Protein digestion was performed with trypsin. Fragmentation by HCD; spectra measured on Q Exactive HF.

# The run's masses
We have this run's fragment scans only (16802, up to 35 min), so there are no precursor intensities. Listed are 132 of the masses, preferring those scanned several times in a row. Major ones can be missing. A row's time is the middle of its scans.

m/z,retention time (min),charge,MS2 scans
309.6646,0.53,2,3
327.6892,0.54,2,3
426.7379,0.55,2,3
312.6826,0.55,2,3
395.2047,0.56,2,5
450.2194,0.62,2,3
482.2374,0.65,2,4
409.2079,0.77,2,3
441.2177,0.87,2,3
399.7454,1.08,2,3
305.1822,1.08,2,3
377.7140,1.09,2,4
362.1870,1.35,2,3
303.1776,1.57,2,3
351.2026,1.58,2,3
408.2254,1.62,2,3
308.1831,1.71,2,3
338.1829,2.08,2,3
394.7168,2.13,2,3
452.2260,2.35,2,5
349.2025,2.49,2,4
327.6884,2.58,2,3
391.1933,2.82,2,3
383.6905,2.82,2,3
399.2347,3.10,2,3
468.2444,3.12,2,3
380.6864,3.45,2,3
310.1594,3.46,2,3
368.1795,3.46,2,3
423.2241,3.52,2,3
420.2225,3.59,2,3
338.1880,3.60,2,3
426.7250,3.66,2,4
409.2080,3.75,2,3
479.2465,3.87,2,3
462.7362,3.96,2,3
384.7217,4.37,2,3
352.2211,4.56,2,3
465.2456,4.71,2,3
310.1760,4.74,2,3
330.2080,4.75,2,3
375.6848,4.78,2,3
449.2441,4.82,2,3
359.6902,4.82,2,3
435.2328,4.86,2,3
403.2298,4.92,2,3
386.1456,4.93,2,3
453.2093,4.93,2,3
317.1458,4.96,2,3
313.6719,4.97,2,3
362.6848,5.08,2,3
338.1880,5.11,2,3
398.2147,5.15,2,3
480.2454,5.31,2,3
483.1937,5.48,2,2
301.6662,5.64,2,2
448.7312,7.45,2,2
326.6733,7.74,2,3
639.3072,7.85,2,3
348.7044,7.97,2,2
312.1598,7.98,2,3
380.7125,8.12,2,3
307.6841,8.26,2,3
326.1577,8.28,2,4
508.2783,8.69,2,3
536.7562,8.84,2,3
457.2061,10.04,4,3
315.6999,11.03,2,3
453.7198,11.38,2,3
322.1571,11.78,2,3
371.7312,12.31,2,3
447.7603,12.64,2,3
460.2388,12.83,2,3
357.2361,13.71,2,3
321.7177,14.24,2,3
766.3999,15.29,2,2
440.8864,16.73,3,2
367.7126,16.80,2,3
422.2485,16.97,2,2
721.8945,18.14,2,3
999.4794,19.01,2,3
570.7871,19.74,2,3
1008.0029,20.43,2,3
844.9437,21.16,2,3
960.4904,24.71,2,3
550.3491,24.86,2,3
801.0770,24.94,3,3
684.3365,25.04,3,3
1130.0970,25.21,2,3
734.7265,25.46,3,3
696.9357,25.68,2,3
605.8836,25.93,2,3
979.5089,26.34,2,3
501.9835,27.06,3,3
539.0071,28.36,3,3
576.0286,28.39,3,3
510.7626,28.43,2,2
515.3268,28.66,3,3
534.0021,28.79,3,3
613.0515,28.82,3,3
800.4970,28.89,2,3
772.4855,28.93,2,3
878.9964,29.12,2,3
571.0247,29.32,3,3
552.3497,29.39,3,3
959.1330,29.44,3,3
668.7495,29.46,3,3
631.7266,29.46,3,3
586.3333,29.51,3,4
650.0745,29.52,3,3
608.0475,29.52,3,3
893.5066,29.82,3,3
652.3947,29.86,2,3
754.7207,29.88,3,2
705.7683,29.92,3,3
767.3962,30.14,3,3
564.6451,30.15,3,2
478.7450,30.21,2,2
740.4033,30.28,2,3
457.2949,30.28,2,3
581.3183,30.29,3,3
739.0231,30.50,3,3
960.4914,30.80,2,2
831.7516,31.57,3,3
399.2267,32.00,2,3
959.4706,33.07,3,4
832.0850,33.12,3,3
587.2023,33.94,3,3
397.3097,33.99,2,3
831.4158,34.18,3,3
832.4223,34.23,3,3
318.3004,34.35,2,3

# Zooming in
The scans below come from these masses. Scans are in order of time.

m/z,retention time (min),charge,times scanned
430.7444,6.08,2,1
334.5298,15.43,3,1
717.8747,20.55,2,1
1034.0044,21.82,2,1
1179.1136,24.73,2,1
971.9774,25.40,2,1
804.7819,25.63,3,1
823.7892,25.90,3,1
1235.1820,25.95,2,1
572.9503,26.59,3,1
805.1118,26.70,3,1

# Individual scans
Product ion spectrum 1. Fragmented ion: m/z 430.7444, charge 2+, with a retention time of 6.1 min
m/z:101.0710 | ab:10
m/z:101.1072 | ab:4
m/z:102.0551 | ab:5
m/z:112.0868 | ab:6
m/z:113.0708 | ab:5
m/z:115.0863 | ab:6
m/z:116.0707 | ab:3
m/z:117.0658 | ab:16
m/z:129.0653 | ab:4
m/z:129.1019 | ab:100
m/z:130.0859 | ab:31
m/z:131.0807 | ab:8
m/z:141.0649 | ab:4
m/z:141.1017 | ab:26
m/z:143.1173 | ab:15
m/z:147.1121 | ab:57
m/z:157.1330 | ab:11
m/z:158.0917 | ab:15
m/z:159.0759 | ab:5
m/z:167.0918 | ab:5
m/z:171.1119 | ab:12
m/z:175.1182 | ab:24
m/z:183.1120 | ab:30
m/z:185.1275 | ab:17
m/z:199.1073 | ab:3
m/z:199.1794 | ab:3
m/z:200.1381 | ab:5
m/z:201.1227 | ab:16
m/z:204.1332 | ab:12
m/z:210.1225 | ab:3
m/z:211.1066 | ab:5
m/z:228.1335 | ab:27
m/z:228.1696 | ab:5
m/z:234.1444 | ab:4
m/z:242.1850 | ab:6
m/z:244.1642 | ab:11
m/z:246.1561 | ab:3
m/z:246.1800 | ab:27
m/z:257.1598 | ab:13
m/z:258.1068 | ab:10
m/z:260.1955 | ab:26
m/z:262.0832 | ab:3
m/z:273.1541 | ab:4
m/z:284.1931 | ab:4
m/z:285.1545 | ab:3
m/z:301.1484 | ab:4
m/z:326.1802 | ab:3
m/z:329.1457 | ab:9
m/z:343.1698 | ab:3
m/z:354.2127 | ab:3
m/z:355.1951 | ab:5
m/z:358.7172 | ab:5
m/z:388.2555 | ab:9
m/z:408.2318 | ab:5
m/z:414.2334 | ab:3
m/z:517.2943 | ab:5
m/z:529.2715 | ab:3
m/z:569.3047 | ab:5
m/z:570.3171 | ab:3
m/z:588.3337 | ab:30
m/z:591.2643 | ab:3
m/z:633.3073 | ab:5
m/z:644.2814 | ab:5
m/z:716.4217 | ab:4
Assignment: [+57.0215]-SKAEGALK
Confidence in the match: fairly confident
Fragment matches:
mz,ion
129.1019,y1-H2O
147.1121,y1
130.0859,y1-NH3
588.3337,y6
260.1955,y2
117.0658,a1
258.1068,AEG internal
388.2555,y4
329.1457,AEGA internal
242.1850,y2-H2O
102.0551,imm. E
517.2943,y5
358.7172,y7²⁺
101.1072,imm. K
301.1484,b6²⁺
273.1541,b2
716.4217,y7
326.1802,b3-H2O
570.3171,y6-H2O

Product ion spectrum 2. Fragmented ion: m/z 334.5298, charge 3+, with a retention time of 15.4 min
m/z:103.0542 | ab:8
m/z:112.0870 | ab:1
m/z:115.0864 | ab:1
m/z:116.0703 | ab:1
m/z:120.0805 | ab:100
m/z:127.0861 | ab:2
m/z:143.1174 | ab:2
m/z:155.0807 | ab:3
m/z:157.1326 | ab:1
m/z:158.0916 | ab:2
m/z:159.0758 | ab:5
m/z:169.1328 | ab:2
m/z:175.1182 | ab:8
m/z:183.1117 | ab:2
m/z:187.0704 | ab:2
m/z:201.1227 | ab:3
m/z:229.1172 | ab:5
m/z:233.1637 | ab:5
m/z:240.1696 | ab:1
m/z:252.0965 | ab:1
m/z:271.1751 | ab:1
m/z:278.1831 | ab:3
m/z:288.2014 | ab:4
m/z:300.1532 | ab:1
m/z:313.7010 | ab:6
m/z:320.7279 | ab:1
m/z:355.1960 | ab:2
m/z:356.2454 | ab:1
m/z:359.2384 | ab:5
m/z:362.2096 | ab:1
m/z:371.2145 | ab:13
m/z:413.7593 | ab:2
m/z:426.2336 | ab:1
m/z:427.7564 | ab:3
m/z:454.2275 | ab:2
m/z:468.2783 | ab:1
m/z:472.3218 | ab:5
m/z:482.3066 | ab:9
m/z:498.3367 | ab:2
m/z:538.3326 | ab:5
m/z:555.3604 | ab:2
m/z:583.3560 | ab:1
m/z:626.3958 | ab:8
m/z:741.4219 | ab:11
Assignment: RIVVSADNK
Confidence in the match: tentative
Fragment matches:
mz,ion
371.2145,b7²⁺
741.4219,b7
626.3958,b6
313.7010,b6²⁺
538.3326,b5-NH3
278.1831,b5²⁺
127.0861,b2-NH3²⁺
555.3604,b5
362.2096,b7-H2O²⁺
112.0870,imm. R-NH3

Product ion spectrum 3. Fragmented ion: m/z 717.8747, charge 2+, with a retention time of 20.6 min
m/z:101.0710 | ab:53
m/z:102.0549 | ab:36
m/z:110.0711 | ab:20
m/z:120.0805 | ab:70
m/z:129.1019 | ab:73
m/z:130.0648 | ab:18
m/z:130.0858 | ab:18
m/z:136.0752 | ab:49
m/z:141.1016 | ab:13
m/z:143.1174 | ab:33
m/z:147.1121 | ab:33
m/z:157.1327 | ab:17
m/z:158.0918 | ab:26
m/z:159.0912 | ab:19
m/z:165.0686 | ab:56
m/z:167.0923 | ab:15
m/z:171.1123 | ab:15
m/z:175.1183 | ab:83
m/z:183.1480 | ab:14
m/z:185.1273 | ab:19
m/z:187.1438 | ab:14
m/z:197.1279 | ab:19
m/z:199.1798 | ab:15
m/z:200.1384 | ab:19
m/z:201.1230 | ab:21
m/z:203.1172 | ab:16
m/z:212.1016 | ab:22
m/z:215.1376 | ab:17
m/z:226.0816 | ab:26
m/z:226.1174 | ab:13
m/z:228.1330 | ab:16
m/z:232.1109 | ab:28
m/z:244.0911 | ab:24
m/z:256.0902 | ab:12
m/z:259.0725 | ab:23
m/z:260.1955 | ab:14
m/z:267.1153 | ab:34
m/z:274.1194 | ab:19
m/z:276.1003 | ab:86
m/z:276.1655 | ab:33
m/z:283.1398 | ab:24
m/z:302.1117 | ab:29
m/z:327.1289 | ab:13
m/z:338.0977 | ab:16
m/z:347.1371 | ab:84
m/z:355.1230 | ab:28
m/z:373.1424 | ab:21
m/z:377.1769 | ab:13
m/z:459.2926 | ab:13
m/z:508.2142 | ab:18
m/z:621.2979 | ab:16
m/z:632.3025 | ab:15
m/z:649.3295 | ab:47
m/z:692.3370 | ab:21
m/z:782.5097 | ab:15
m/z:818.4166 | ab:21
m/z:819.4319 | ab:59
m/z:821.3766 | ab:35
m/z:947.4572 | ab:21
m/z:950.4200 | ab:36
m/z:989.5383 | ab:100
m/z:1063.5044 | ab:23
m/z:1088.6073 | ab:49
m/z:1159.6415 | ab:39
Assignment: M[+15.9949]QAVGLGLPFETR
Confidence in the match: confident
Fragment matches:
mz,ion
989.5383,y9
276.1003,b2
347.1371,b3
175.1183,y1
120.0805,imm. F
819.4319,y7
101.0710,imm. Q
1088.6073,y10
649.3295,y5
1159.6415,y11
102.0549,imm. E
276.1655,y2
158.0918,y1-NH3
283.1398,b3-CH4SO
259.0725,b2-NH3
212.1016,b2-CH4SO
228.1330,AVG internal
632.3025,y5-NH3

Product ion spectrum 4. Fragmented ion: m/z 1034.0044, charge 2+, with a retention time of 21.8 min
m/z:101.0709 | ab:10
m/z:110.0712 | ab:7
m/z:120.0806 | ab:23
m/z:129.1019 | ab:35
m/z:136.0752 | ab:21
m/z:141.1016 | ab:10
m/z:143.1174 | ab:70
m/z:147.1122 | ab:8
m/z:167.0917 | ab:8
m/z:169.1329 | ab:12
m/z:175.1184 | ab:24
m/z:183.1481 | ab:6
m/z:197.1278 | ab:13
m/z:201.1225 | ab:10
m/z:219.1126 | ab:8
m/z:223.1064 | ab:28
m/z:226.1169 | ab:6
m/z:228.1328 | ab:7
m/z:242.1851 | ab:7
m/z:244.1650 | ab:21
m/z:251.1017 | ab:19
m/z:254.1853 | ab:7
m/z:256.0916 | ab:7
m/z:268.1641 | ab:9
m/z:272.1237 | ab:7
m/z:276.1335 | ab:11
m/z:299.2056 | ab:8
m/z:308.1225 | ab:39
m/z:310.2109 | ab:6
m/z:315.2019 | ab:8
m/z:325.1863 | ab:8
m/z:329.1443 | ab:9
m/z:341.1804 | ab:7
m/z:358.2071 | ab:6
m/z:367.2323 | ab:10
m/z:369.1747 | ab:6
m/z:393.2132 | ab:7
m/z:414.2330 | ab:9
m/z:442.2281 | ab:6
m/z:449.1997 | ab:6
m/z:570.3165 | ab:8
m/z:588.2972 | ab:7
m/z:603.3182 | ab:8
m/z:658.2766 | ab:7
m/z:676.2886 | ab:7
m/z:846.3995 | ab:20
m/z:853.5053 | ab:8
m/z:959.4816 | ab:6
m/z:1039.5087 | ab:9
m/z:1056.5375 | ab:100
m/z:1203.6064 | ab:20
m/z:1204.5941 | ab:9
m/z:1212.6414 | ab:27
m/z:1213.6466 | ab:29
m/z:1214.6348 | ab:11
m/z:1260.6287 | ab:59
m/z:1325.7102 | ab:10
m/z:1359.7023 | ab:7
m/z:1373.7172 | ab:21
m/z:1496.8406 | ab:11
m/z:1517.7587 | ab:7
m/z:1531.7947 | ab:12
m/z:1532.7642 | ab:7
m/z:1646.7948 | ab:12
Assignment: SYGIDGTLGFPINENNSLR
Confidence in the match: confident
Fragment matches:
mz,ion
1056.5375,y9
1260.6287,y11
308.1225,b3
223.1064,a2
175.1184,y1
120.0806,imm. F
136.0752,imm. Y
1373.7172,y12
846.3995,y7
1203.6064,y10
251.1017,b2
1646.7948,y15
201.1225,SL internal
1039.5087,y9-NH3
325.1863,PIN internal
603.3182,y5
228.1328,IN internal
676.2886,b7-H2O
449.1997,YGID internal
959.4816,y8
358.2071,y3-NH3

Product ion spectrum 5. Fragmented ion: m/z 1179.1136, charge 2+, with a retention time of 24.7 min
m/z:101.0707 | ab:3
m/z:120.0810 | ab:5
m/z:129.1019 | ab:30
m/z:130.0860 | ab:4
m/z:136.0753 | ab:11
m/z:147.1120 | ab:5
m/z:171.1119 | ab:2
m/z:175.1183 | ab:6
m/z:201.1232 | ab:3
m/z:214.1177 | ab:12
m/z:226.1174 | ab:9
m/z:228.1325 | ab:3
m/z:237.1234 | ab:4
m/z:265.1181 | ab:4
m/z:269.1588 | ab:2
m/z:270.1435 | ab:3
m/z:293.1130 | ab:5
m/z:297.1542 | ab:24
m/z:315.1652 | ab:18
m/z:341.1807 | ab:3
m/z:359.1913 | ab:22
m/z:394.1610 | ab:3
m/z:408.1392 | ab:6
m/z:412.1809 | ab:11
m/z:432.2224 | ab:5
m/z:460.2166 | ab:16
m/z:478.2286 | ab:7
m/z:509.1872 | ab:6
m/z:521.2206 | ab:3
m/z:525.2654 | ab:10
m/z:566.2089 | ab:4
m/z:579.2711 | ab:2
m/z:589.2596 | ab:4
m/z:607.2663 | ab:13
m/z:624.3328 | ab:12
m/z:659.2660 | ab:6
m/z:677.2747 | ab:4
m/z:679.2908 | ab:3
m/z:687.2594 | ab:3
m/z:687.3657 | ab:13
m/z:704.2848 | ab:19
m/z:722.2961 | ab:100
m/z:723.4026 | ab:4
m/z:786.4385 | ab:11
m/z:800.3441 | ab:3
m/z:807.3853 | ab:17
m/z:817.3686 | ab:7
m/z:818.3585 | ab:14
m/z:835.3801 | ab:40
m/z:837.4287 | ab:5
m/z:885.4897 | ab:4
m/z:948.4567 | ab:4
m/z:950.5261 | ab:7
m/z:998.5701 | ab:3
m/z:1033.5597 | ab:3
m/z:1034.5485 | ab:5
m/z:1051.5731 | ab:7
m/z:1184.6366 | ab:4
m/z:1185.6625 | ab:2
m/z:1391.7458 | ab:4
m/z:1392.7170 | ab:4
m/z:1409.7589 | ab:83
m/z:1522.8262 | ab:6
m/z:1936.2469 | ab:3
Assignment: [+57.0215]-VGTYEDLIPQADLVVNLTPDK
Confidence in the match: leaning
Fragment matches:
mz,ion
722.2961,b6
1409.7589,y13
835.3801,b7
129.1019,a1
297.1542,b3-H2O
359.1913,y3
704.2848,b6-H2O
315.1652,b3
807.3853,a7
460.2166,b4-H2O
607.2663,b5
687.3657,y6
624.3328,PQADLV internal
214.1177,b2
136.0753,imm. Y
786.4385,y7
412.1809,PQAD internal
525.2654,PQADL internal
226.1174,PQ internal
817.3686,b7-H2O
478.2286,b4
408.1392,YED internal
1522.8262,y14
509.1872,TYED internal
293.1130,YE internal
147.1120,y1
237.1234,TY-CO internal
1392.7170,y13-NH3
948.4567,b8
885.4897,y8
265.1181,TY internal
589.2596,b5-H2O
1184.6366,y11
1391.7458,y13-H2O
130.0860,y1-NH3
998.5701,y9
394.1610,TYE internal
341.1807,y3-H2O
101.0707,imm. Q
228.1325,NL internal
521.2206,YEDL internal
579.2711,a5

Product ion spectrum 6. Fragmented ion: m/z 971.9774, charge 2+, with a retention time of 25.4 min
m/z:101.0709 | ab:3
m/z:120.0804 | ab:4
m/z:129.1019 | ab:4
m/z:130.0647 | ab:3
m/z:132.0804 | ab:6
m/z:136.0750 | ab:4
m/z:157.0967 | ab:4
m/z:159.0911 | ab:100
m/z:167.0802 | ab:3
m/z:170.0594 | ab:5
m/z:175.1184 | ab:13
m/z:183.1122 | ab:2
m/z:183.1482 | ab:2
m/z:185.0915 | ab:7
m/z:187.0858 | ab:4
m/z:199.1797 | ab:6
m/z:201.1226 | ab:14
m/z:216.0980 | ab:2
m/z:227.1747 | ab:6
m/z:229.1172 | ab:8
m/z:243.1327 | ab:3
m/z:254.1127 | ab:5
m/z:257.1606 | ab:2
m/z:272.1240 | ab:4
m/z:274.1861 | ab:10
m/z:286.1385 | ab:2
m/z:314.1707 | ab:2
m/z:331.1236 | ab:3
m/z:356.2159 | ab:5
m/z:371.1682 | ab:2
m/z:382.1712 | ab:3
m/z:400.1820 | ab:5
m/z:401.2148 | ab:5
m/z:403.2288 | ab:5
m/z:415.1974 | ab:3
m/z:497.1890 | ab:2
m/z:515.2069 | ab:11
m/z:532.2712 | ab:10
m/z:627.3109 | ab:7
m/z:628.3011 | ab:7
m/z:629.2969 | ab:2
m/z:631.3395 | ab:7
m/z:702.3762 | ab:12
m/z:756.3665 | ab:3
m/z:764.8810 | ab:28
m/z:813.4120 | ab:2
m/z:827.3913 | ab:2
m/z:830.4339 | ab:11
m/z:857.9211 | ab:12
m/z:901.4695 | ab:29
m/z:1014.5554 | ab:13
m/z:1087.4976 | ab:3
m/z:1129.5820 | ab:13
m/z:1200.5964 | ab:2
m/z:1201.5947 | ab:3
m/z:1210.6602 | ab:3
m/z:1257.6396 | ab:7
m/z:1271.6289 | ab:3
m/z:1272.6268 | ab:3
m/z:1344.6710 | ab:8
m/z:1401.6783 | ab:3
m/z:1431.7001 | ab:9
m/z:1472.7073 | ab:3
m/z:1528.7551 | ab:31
Assignment: DIWPSSQDIAQAVEEVR
Confidence in the match: confident
Fragment matches:
mz,ion
159.0911,imm. W
1528.7551,y14
901.4695,y8
764.8810,y14²⁺
201.1226,a2
1014.5554,y9
175.1184,y1
1129.5820,y10
857.9211,y15²⁺
702.3762,y6
830.4339,y7
515.2069,PSSQD internal
274.1861,y2
532.2712,y4
1431.7001,y13
1344.6710,y12
229.1172,b2
1257.6396,y11
185.0915,PS internal
631.3395,y5
403.2288,y3
254.1127,PSS-H2O internal
400.1820,PSSQ internal
157.0967,PS-CO internal
272.1240,PSS internal
101.0709,imm. Q
415.1974,b3
756.3665,y14-NH3²⁺
167.0802,PS-H2O internal
331.1236,SQD internal
371.1682,WPS internal
257.1606,y2-NH3
216.0980,SQ internal
813.4120,y7-NH3

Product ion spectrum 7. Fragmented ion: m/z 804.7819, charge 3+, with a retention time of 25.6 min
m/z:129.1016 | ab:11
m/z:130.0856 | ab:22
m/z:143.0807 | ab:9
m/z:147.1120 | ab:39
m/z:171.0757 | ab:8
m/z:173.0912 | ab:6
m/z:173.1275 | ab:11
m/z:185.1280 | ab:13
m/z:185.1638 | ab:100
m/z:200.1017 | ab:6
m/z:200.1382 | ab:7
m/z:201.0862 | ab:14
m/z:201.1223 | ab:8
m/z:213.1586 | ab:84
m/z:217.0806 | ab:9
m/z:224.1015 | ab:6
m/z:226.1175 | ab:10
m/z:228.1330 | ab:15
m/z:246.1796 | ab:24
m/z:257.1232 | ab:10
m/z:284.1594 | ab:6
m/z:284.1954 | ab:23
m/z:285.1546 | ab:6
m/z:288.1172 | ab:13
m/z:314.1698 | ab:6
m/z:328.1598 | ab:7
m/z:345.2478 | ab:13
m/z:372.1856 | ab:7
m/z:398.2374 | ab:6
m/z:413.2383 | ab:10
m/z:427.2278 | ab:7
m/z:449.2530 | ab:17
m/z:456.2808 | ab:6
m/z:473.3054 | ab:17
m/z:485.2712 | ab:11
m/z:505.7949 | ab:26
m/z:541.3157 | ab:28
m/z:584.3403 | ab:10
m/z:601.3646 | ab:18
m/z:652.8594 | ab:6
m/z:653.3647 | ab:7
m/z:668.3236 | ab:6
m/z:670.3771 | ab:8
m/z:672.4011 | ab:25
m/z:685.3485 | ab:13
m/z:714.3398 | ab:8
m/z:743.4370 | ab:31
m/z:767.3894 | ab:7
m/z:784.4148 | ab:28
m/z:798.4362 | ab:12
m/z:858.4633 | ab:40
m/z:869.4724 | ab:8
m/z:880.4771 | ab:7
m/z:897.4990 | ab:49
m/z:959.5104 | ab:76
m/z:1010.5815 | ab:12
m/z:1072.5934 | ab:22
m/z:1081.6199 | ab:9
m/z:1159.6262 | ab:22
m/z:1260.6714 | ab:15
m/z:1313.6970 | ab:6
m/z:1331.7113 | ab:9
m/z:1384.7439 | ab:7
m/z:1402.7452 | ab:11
Assignment: VLAESGLNIIAATSLTDAAQQVVK
Confidence in the match: confident
Fragment matches:
mz,ion
185.1638,a2
213.1586,b2
959.5104,y9
897.4990,b9
858.4633,y8
147.1120,y1
743.4370,y7
784.4148,b8
672.4011,y6
246.1796,y2
284.1954,b3
1159.6262,y11
130.0856,y1-NH3
1072.5934,y10
601.3646,y5
473.3054,y4
228.1330,LN internal
1260.6714,y12
201.0862,AE internal
345.2478,y3
185.1280,LA internal
288.1172,AES internal
1010.5815,b10
129.1016,y1-H2O
1402.7452,y14
173.1275,y3²⁺
413.2383,b4
257.1232,QQ internal
584.3403,y5-NH3
217.0806,ES internal
1331.7113,y13
143.0807,AA internal
1081.6199,b11
201.1223,SL internal
670.3771,b7
372.1856,SGLN internal
767.3894,b8-NH3
328.1598,AQQ internal
1384.7439,y14-H2O
880.4771,b9-NH3
200.1382,LN-CO internal
427.2278,AQQV internal
314.1698,LAE internal
285.1546,GLN internal
173.0912,AT internal
456.2808,y4-NH3
200.1017,AQ internal
1313.6970,y13-H2O
398.2374,GLNI internal

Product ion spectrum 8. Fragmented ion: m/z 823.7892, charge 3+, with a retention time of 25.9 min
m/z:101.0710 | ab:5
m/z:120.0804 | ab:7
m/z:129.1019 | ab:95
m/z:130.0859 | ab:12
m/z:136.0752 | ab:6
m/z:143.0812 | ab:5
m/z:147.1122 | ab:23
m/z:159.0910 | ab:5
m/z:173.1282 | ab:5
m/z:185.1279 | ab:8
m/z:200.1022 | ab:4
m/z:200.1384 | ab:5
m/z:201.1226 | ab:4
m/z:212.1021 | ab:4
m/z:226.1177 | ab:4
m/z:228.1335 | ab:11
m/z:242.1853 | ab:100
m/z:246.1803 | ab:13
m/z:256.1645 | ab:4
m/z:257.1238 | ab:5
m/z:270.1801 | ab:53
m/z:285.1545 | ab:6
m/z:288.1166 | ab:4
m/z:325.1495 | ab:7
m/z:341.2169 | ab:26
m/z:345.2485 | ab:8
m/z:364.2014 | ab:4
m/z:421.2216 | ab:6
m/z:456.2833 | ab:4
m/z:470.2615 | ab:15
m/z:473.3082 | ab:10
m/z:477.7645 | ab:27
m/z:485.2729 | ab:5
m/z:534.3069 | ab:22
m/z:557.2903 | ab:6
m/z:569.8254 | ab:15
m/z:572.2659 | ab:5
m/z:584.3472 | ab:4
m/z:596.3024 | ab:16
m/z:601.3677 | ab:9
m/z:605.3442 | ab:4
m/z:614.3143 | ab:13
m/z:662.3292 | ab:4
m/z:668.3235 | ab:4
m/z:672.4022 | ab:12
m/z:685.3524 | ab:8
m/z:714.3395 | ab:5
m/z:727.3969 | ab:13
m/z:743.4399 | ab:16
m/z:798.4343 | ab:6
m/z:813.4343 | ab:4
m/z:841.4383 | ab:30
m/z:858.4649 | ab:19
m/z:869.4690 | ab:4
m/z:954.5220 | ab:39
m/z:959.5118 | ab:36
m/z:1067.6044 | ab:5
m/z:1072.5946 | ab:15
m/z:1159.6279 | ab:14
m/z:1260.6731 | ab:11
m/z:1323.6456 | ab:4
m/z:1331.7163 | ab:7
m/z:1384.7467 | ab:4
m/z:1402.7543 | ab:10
Relative to scan 7, the neutral mass is about 57.02 Da heavier. Recurring here: that scan's y7, y8, y9, y10, y11, y12, y13 and y14. Shifted by that mass: scan 7's b2 to 270.1801, b3 to 341.2169, b4 to 470.2615, b7 to 727.3969, b8 to 841.4383.
Assignment: [+57.0215]-VLAESGLNIIAATSLTDAAQQVVK
Confidence in the match: leaning
Fragment matches:
mz,ion
242.1853,a2
129.1019,a1
270.1801,b2
954.5220,b9
959.5118,y9
841.4383,b8
341.2169,b3
147.1122,y1
858.4649,y8
596.3024,b6-H2O
743.4399,y7
1072.5946,y10
470.2615,b4
1159.6279,y11
246.1803,y2
727.3969,b7
614.3143,b6
130.0859,y1-NH3
672.4022,y6
228.1335,LN internal
1260.6731,y12
1402.7543,y14
473.3082,y4
601.3677,y5
185.1279,LA internal
345.2485,y3
1331.7163,y13
285.1545,GLN internal
557.2903,b5
421.2216,y8-NH3²⁺
101.0710,imm. Q
200.1384,LN-CO internal
257.1238,QQ internal
143.0812,AA internal
1067.6044,b10
173.1282,y3²⁺
201.1226,SL internal
288.1166,AES internal
456.2833,y4-NH3
1384.7467,y14-H2O
200.1022,AQ internal
256.1645,IAA internal

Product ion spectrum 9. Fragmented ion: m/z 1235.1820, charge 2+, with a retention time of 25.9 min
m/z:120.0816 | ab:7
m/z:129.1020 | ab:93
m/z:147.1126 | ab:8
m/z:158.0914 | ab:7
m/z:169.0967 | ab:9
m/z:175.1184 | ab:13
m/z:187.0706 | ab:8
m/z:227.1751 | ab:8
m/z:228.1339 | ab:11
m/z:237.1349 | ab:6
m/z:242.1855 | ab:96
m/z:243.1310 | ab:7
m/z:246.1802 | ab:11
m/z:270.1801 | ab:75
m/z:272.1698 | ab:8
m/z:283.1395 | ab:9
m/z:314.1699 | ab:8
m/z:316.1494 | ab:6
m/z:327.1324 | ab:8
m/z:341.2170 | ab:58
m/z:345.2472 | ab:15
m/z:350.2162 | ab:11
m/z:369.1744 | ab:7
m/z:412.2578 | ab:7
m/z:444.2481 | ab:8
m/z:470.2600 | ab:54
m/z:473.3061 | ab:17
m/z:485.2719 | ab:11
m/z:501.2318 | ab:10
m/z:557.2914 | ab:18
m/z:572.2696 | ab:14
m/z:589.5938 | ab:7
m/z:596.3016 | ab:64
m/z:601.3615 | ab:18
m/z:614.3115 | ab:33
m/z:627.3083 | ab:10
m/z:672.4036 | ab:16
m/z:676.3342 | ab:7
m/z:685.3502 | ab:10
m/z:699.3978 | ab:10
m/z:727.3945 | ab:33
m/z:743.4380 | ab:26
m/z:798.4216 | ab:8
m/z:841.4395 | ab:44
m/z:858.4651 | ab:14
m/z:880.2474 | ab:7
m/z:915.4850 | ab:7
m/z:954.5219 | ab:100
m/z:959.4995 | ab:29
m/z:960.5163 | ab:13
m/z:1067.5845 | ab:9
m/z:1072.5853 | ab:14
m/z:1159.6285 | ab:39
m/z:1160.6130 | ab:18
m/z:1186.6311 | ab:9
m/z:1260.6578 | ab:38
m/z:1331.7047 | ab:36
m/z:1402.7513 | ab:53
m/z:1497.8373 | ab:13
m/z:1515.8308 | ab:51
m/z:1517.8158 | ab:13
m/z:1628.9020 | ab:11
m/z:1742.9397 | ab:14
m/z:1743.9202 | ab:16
Compared with scan 7, this peptide measures about 57.03 Da heavier. Recurring here: scan 7's y6, y7, y8, y9, y10, y11, y13 and y14. Moved by the same mass: that scan's b2 to 270.1801, b3 to 341.2170, b4 to 470.2600, b7 to 727.3945, b8 to 841.4395.
Assignment: [+57.0215]-VLAESGLNIIAATSLTDAAQQVVK
Confidence in the match: leaning
Fragment matches:
mz,ion
954.5219,b9
242.1855,a2
129.1020,a1
270.1801,b2
596.3016,b6-H2O
341.2170,b3
470.2600,b4
1402.7513,y14
1515.8308,y15
841.4395,b8
1159.6285,y11
1331.7047,y13
727.3945,b7
614.3115,b6
959.4995,y9
743.4380,y7
557.2914,b5
601.3615,y5
473.3061,y4
672.4036,y6
345.2472,y3
858.4651,y8
1072.5853,y10
1742.9397,y17
1497.8373,y15-H2O
1628.9020,y16
228.1339,LN internal
246.1802,y2
699.3978,a7
314.1699,LAE internal
187.0706,DA internal
147.1126,y1
227.1751,II internal

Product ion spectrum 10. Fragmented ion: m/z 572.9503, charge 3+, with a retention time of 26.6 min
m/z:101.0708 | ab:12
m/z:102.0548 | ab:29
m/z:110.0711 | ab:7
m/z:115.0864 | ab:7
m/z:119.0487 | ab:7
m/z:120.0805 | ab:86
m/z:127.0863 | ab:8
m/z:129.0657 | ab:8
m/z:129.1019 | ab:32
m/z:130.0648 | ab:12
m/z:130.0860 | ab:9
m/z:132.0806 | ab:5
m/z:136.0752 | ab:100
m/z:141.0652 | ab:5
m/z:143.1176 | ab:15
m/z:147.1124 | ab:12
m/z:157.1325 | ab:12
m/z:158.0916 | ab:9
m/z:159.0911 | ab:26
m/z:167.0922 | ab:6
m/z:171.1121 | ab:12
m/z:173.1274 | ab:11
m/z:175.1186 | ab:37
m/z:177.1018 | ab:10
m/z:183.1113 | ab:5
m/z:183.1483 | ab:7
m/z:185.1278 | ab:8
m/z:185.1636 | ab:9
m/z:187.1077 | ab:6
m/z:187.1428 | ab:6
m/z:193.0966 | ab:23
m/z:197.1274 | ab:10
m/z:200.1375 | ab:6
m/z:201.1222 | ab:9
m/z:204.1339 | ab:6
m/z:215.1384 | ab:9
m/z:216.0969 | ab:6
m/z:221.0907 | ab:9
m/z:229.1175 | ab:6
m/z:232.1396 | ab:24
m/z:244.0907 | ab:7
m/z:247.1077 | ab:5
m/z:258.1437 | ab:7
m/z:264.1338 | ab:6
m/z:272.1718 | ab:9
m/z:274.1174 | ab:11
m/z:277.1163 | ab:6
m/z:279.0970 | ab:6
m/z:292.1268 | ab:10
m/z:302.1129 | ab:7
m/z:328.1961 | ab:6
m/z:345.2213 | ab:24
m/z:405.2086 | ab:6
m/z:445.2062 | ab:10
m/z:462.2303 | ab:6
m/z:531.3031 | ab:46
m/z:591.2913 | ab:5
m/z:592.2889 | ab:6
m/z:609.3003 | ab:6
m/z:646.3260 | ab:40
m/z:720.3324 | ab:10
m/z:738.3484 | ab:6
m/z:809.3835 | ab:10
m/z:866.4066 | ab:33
Assignment: QYLGFELGYDWLGR
Confidence in the match: confident
Fragment matches:
mz,ion
136.0752,imm. Y
120.0805,imm. F
531.3031,y4
646.3260,y5
175.1186,y1
866.4066,y7
102.0548,imm. E
159.0911,imm. W
345.2213,y3
232.1396,y2
193.0966,GY-CO internal
143.1176,LG-CO internal
101.0708,a1
171.1121,LG internal
274.1174,b2-H2O
445.2062,b4-NH3
292.1268,b2
809.3835,y6
720.3324,b6-H2O
221.0907,GY internal
158.0916,y1-NH3
302.1129,DW internal
738.3484,b6
405.2086,b3
462.2303,b4
328.1961,y3-NH3
279.0970,YD internal
277.1163,FE internal
264.1338,a2
609.3003,b5
591.2913,b5-H2O

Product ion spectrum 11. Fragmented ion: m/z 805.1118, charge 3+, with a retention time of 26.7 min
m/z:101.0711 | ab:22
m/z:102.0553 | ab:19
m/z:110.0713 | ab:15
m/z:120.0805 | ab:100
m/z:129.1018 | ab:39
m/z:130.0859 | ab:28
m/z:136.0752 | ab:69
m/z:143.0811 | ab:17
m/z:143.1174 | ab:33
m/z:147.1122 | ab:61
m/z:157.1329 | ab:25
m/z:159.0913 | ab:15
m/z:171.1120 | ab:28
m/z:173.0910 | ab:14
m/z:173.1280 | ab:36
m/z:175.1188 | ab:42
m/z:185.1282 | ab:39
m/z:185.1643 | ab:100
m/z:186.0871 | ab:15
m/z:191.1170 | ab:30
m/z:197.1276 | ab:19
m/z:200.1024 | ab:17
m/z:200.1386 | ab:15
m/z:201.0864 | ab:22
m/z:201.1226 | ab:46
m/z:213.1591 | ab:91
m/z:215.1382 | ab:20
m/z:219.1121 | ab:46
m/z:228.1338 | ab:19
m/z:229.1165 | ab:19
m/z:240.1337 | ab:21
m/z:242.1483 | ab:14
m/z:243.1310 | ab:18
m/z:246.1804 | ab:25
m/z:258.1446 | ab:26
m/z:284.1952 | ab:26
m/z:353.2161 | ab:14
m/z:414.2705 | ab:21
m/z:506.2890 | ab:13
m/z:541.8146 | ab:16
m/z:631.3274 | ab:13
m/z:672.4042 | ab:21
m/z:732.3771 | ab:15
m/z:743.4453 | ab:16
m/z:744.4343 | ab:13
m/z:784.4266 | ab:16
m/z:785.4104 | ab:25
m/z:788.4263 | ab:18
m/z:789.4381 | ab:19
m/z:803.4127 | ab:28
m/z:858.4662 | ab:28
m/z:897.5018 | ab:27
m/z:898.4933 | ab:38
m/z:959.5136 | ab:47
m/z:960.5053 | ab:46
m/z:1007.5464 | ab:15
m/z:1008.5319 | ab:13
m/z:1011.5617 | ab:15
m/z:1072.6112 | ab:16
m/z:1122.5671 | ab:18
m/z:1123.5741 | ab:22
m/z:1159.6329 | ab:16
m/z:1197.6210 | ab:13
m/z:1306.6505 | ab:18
Compared with scan 7, this peptide measures about 0.99 Da heavier. Shared peaks include scan 7's y2, y3²⁺, y6, y7, y8, y9, y10 and y11. Moved by the same mass: that scan's b8 to 785.4104, b9 to 898.4933, b10 to 1011.5617.
Assignment: VLAESGLN[+0.9840]IIAATSLTDAAQQVVK
Confidence in the match: fairly confident
Fragment matches:
mz,ion
185.1643,a2
213.1591,b2
147.1122,y1
959.5136,y9
129.1018,y1-H2O
898.4933,b9
173.1280,y3²⁺
130.0859,y1-NH3
858.4662,y8
284.1952,b3
258.1446,SGL internal
246.1804,y2
785.4104,b8
101.0711,imm. Q
672.4042,y6
240.1337,SGL-H2O internal
102.0553,imm. E
1159.6329,y11
743.4453,y7
1072.6112,y10
1011.5617,b10

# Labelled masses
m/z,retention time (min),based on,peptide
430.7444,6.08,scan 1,[+57.0215]-SKAEGALK
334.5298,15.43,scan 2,RIVVSADNK (uncertain)
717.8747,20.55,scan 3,M[+15.9949]QAVGLGLPFETR
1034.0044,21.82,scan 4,SYGIDGTLGFPINENNSLR
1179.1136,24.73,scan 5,[+57.0215]-VGTYEDLIPQADLVVNLTPDK (uncertain)
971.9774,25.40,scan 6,DIWPSSQDIAQAVEEVR
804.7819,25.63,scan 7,VLAESGLNIIAATSLTDAAQQVVK
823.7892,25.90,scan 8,[+57.0215]-VLAESGLNIIAATSLTDAAQQVVK (uncertain)
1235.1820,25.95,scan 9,[+57.0215]-VLAESGLNIIAATSLTDAAQQVVK (uncertain)
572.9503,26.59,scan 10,QYLGFELGYDWLGR
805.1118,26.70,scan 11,VLAESGLN[+0.9840]IIAATSLTDAAQQVVK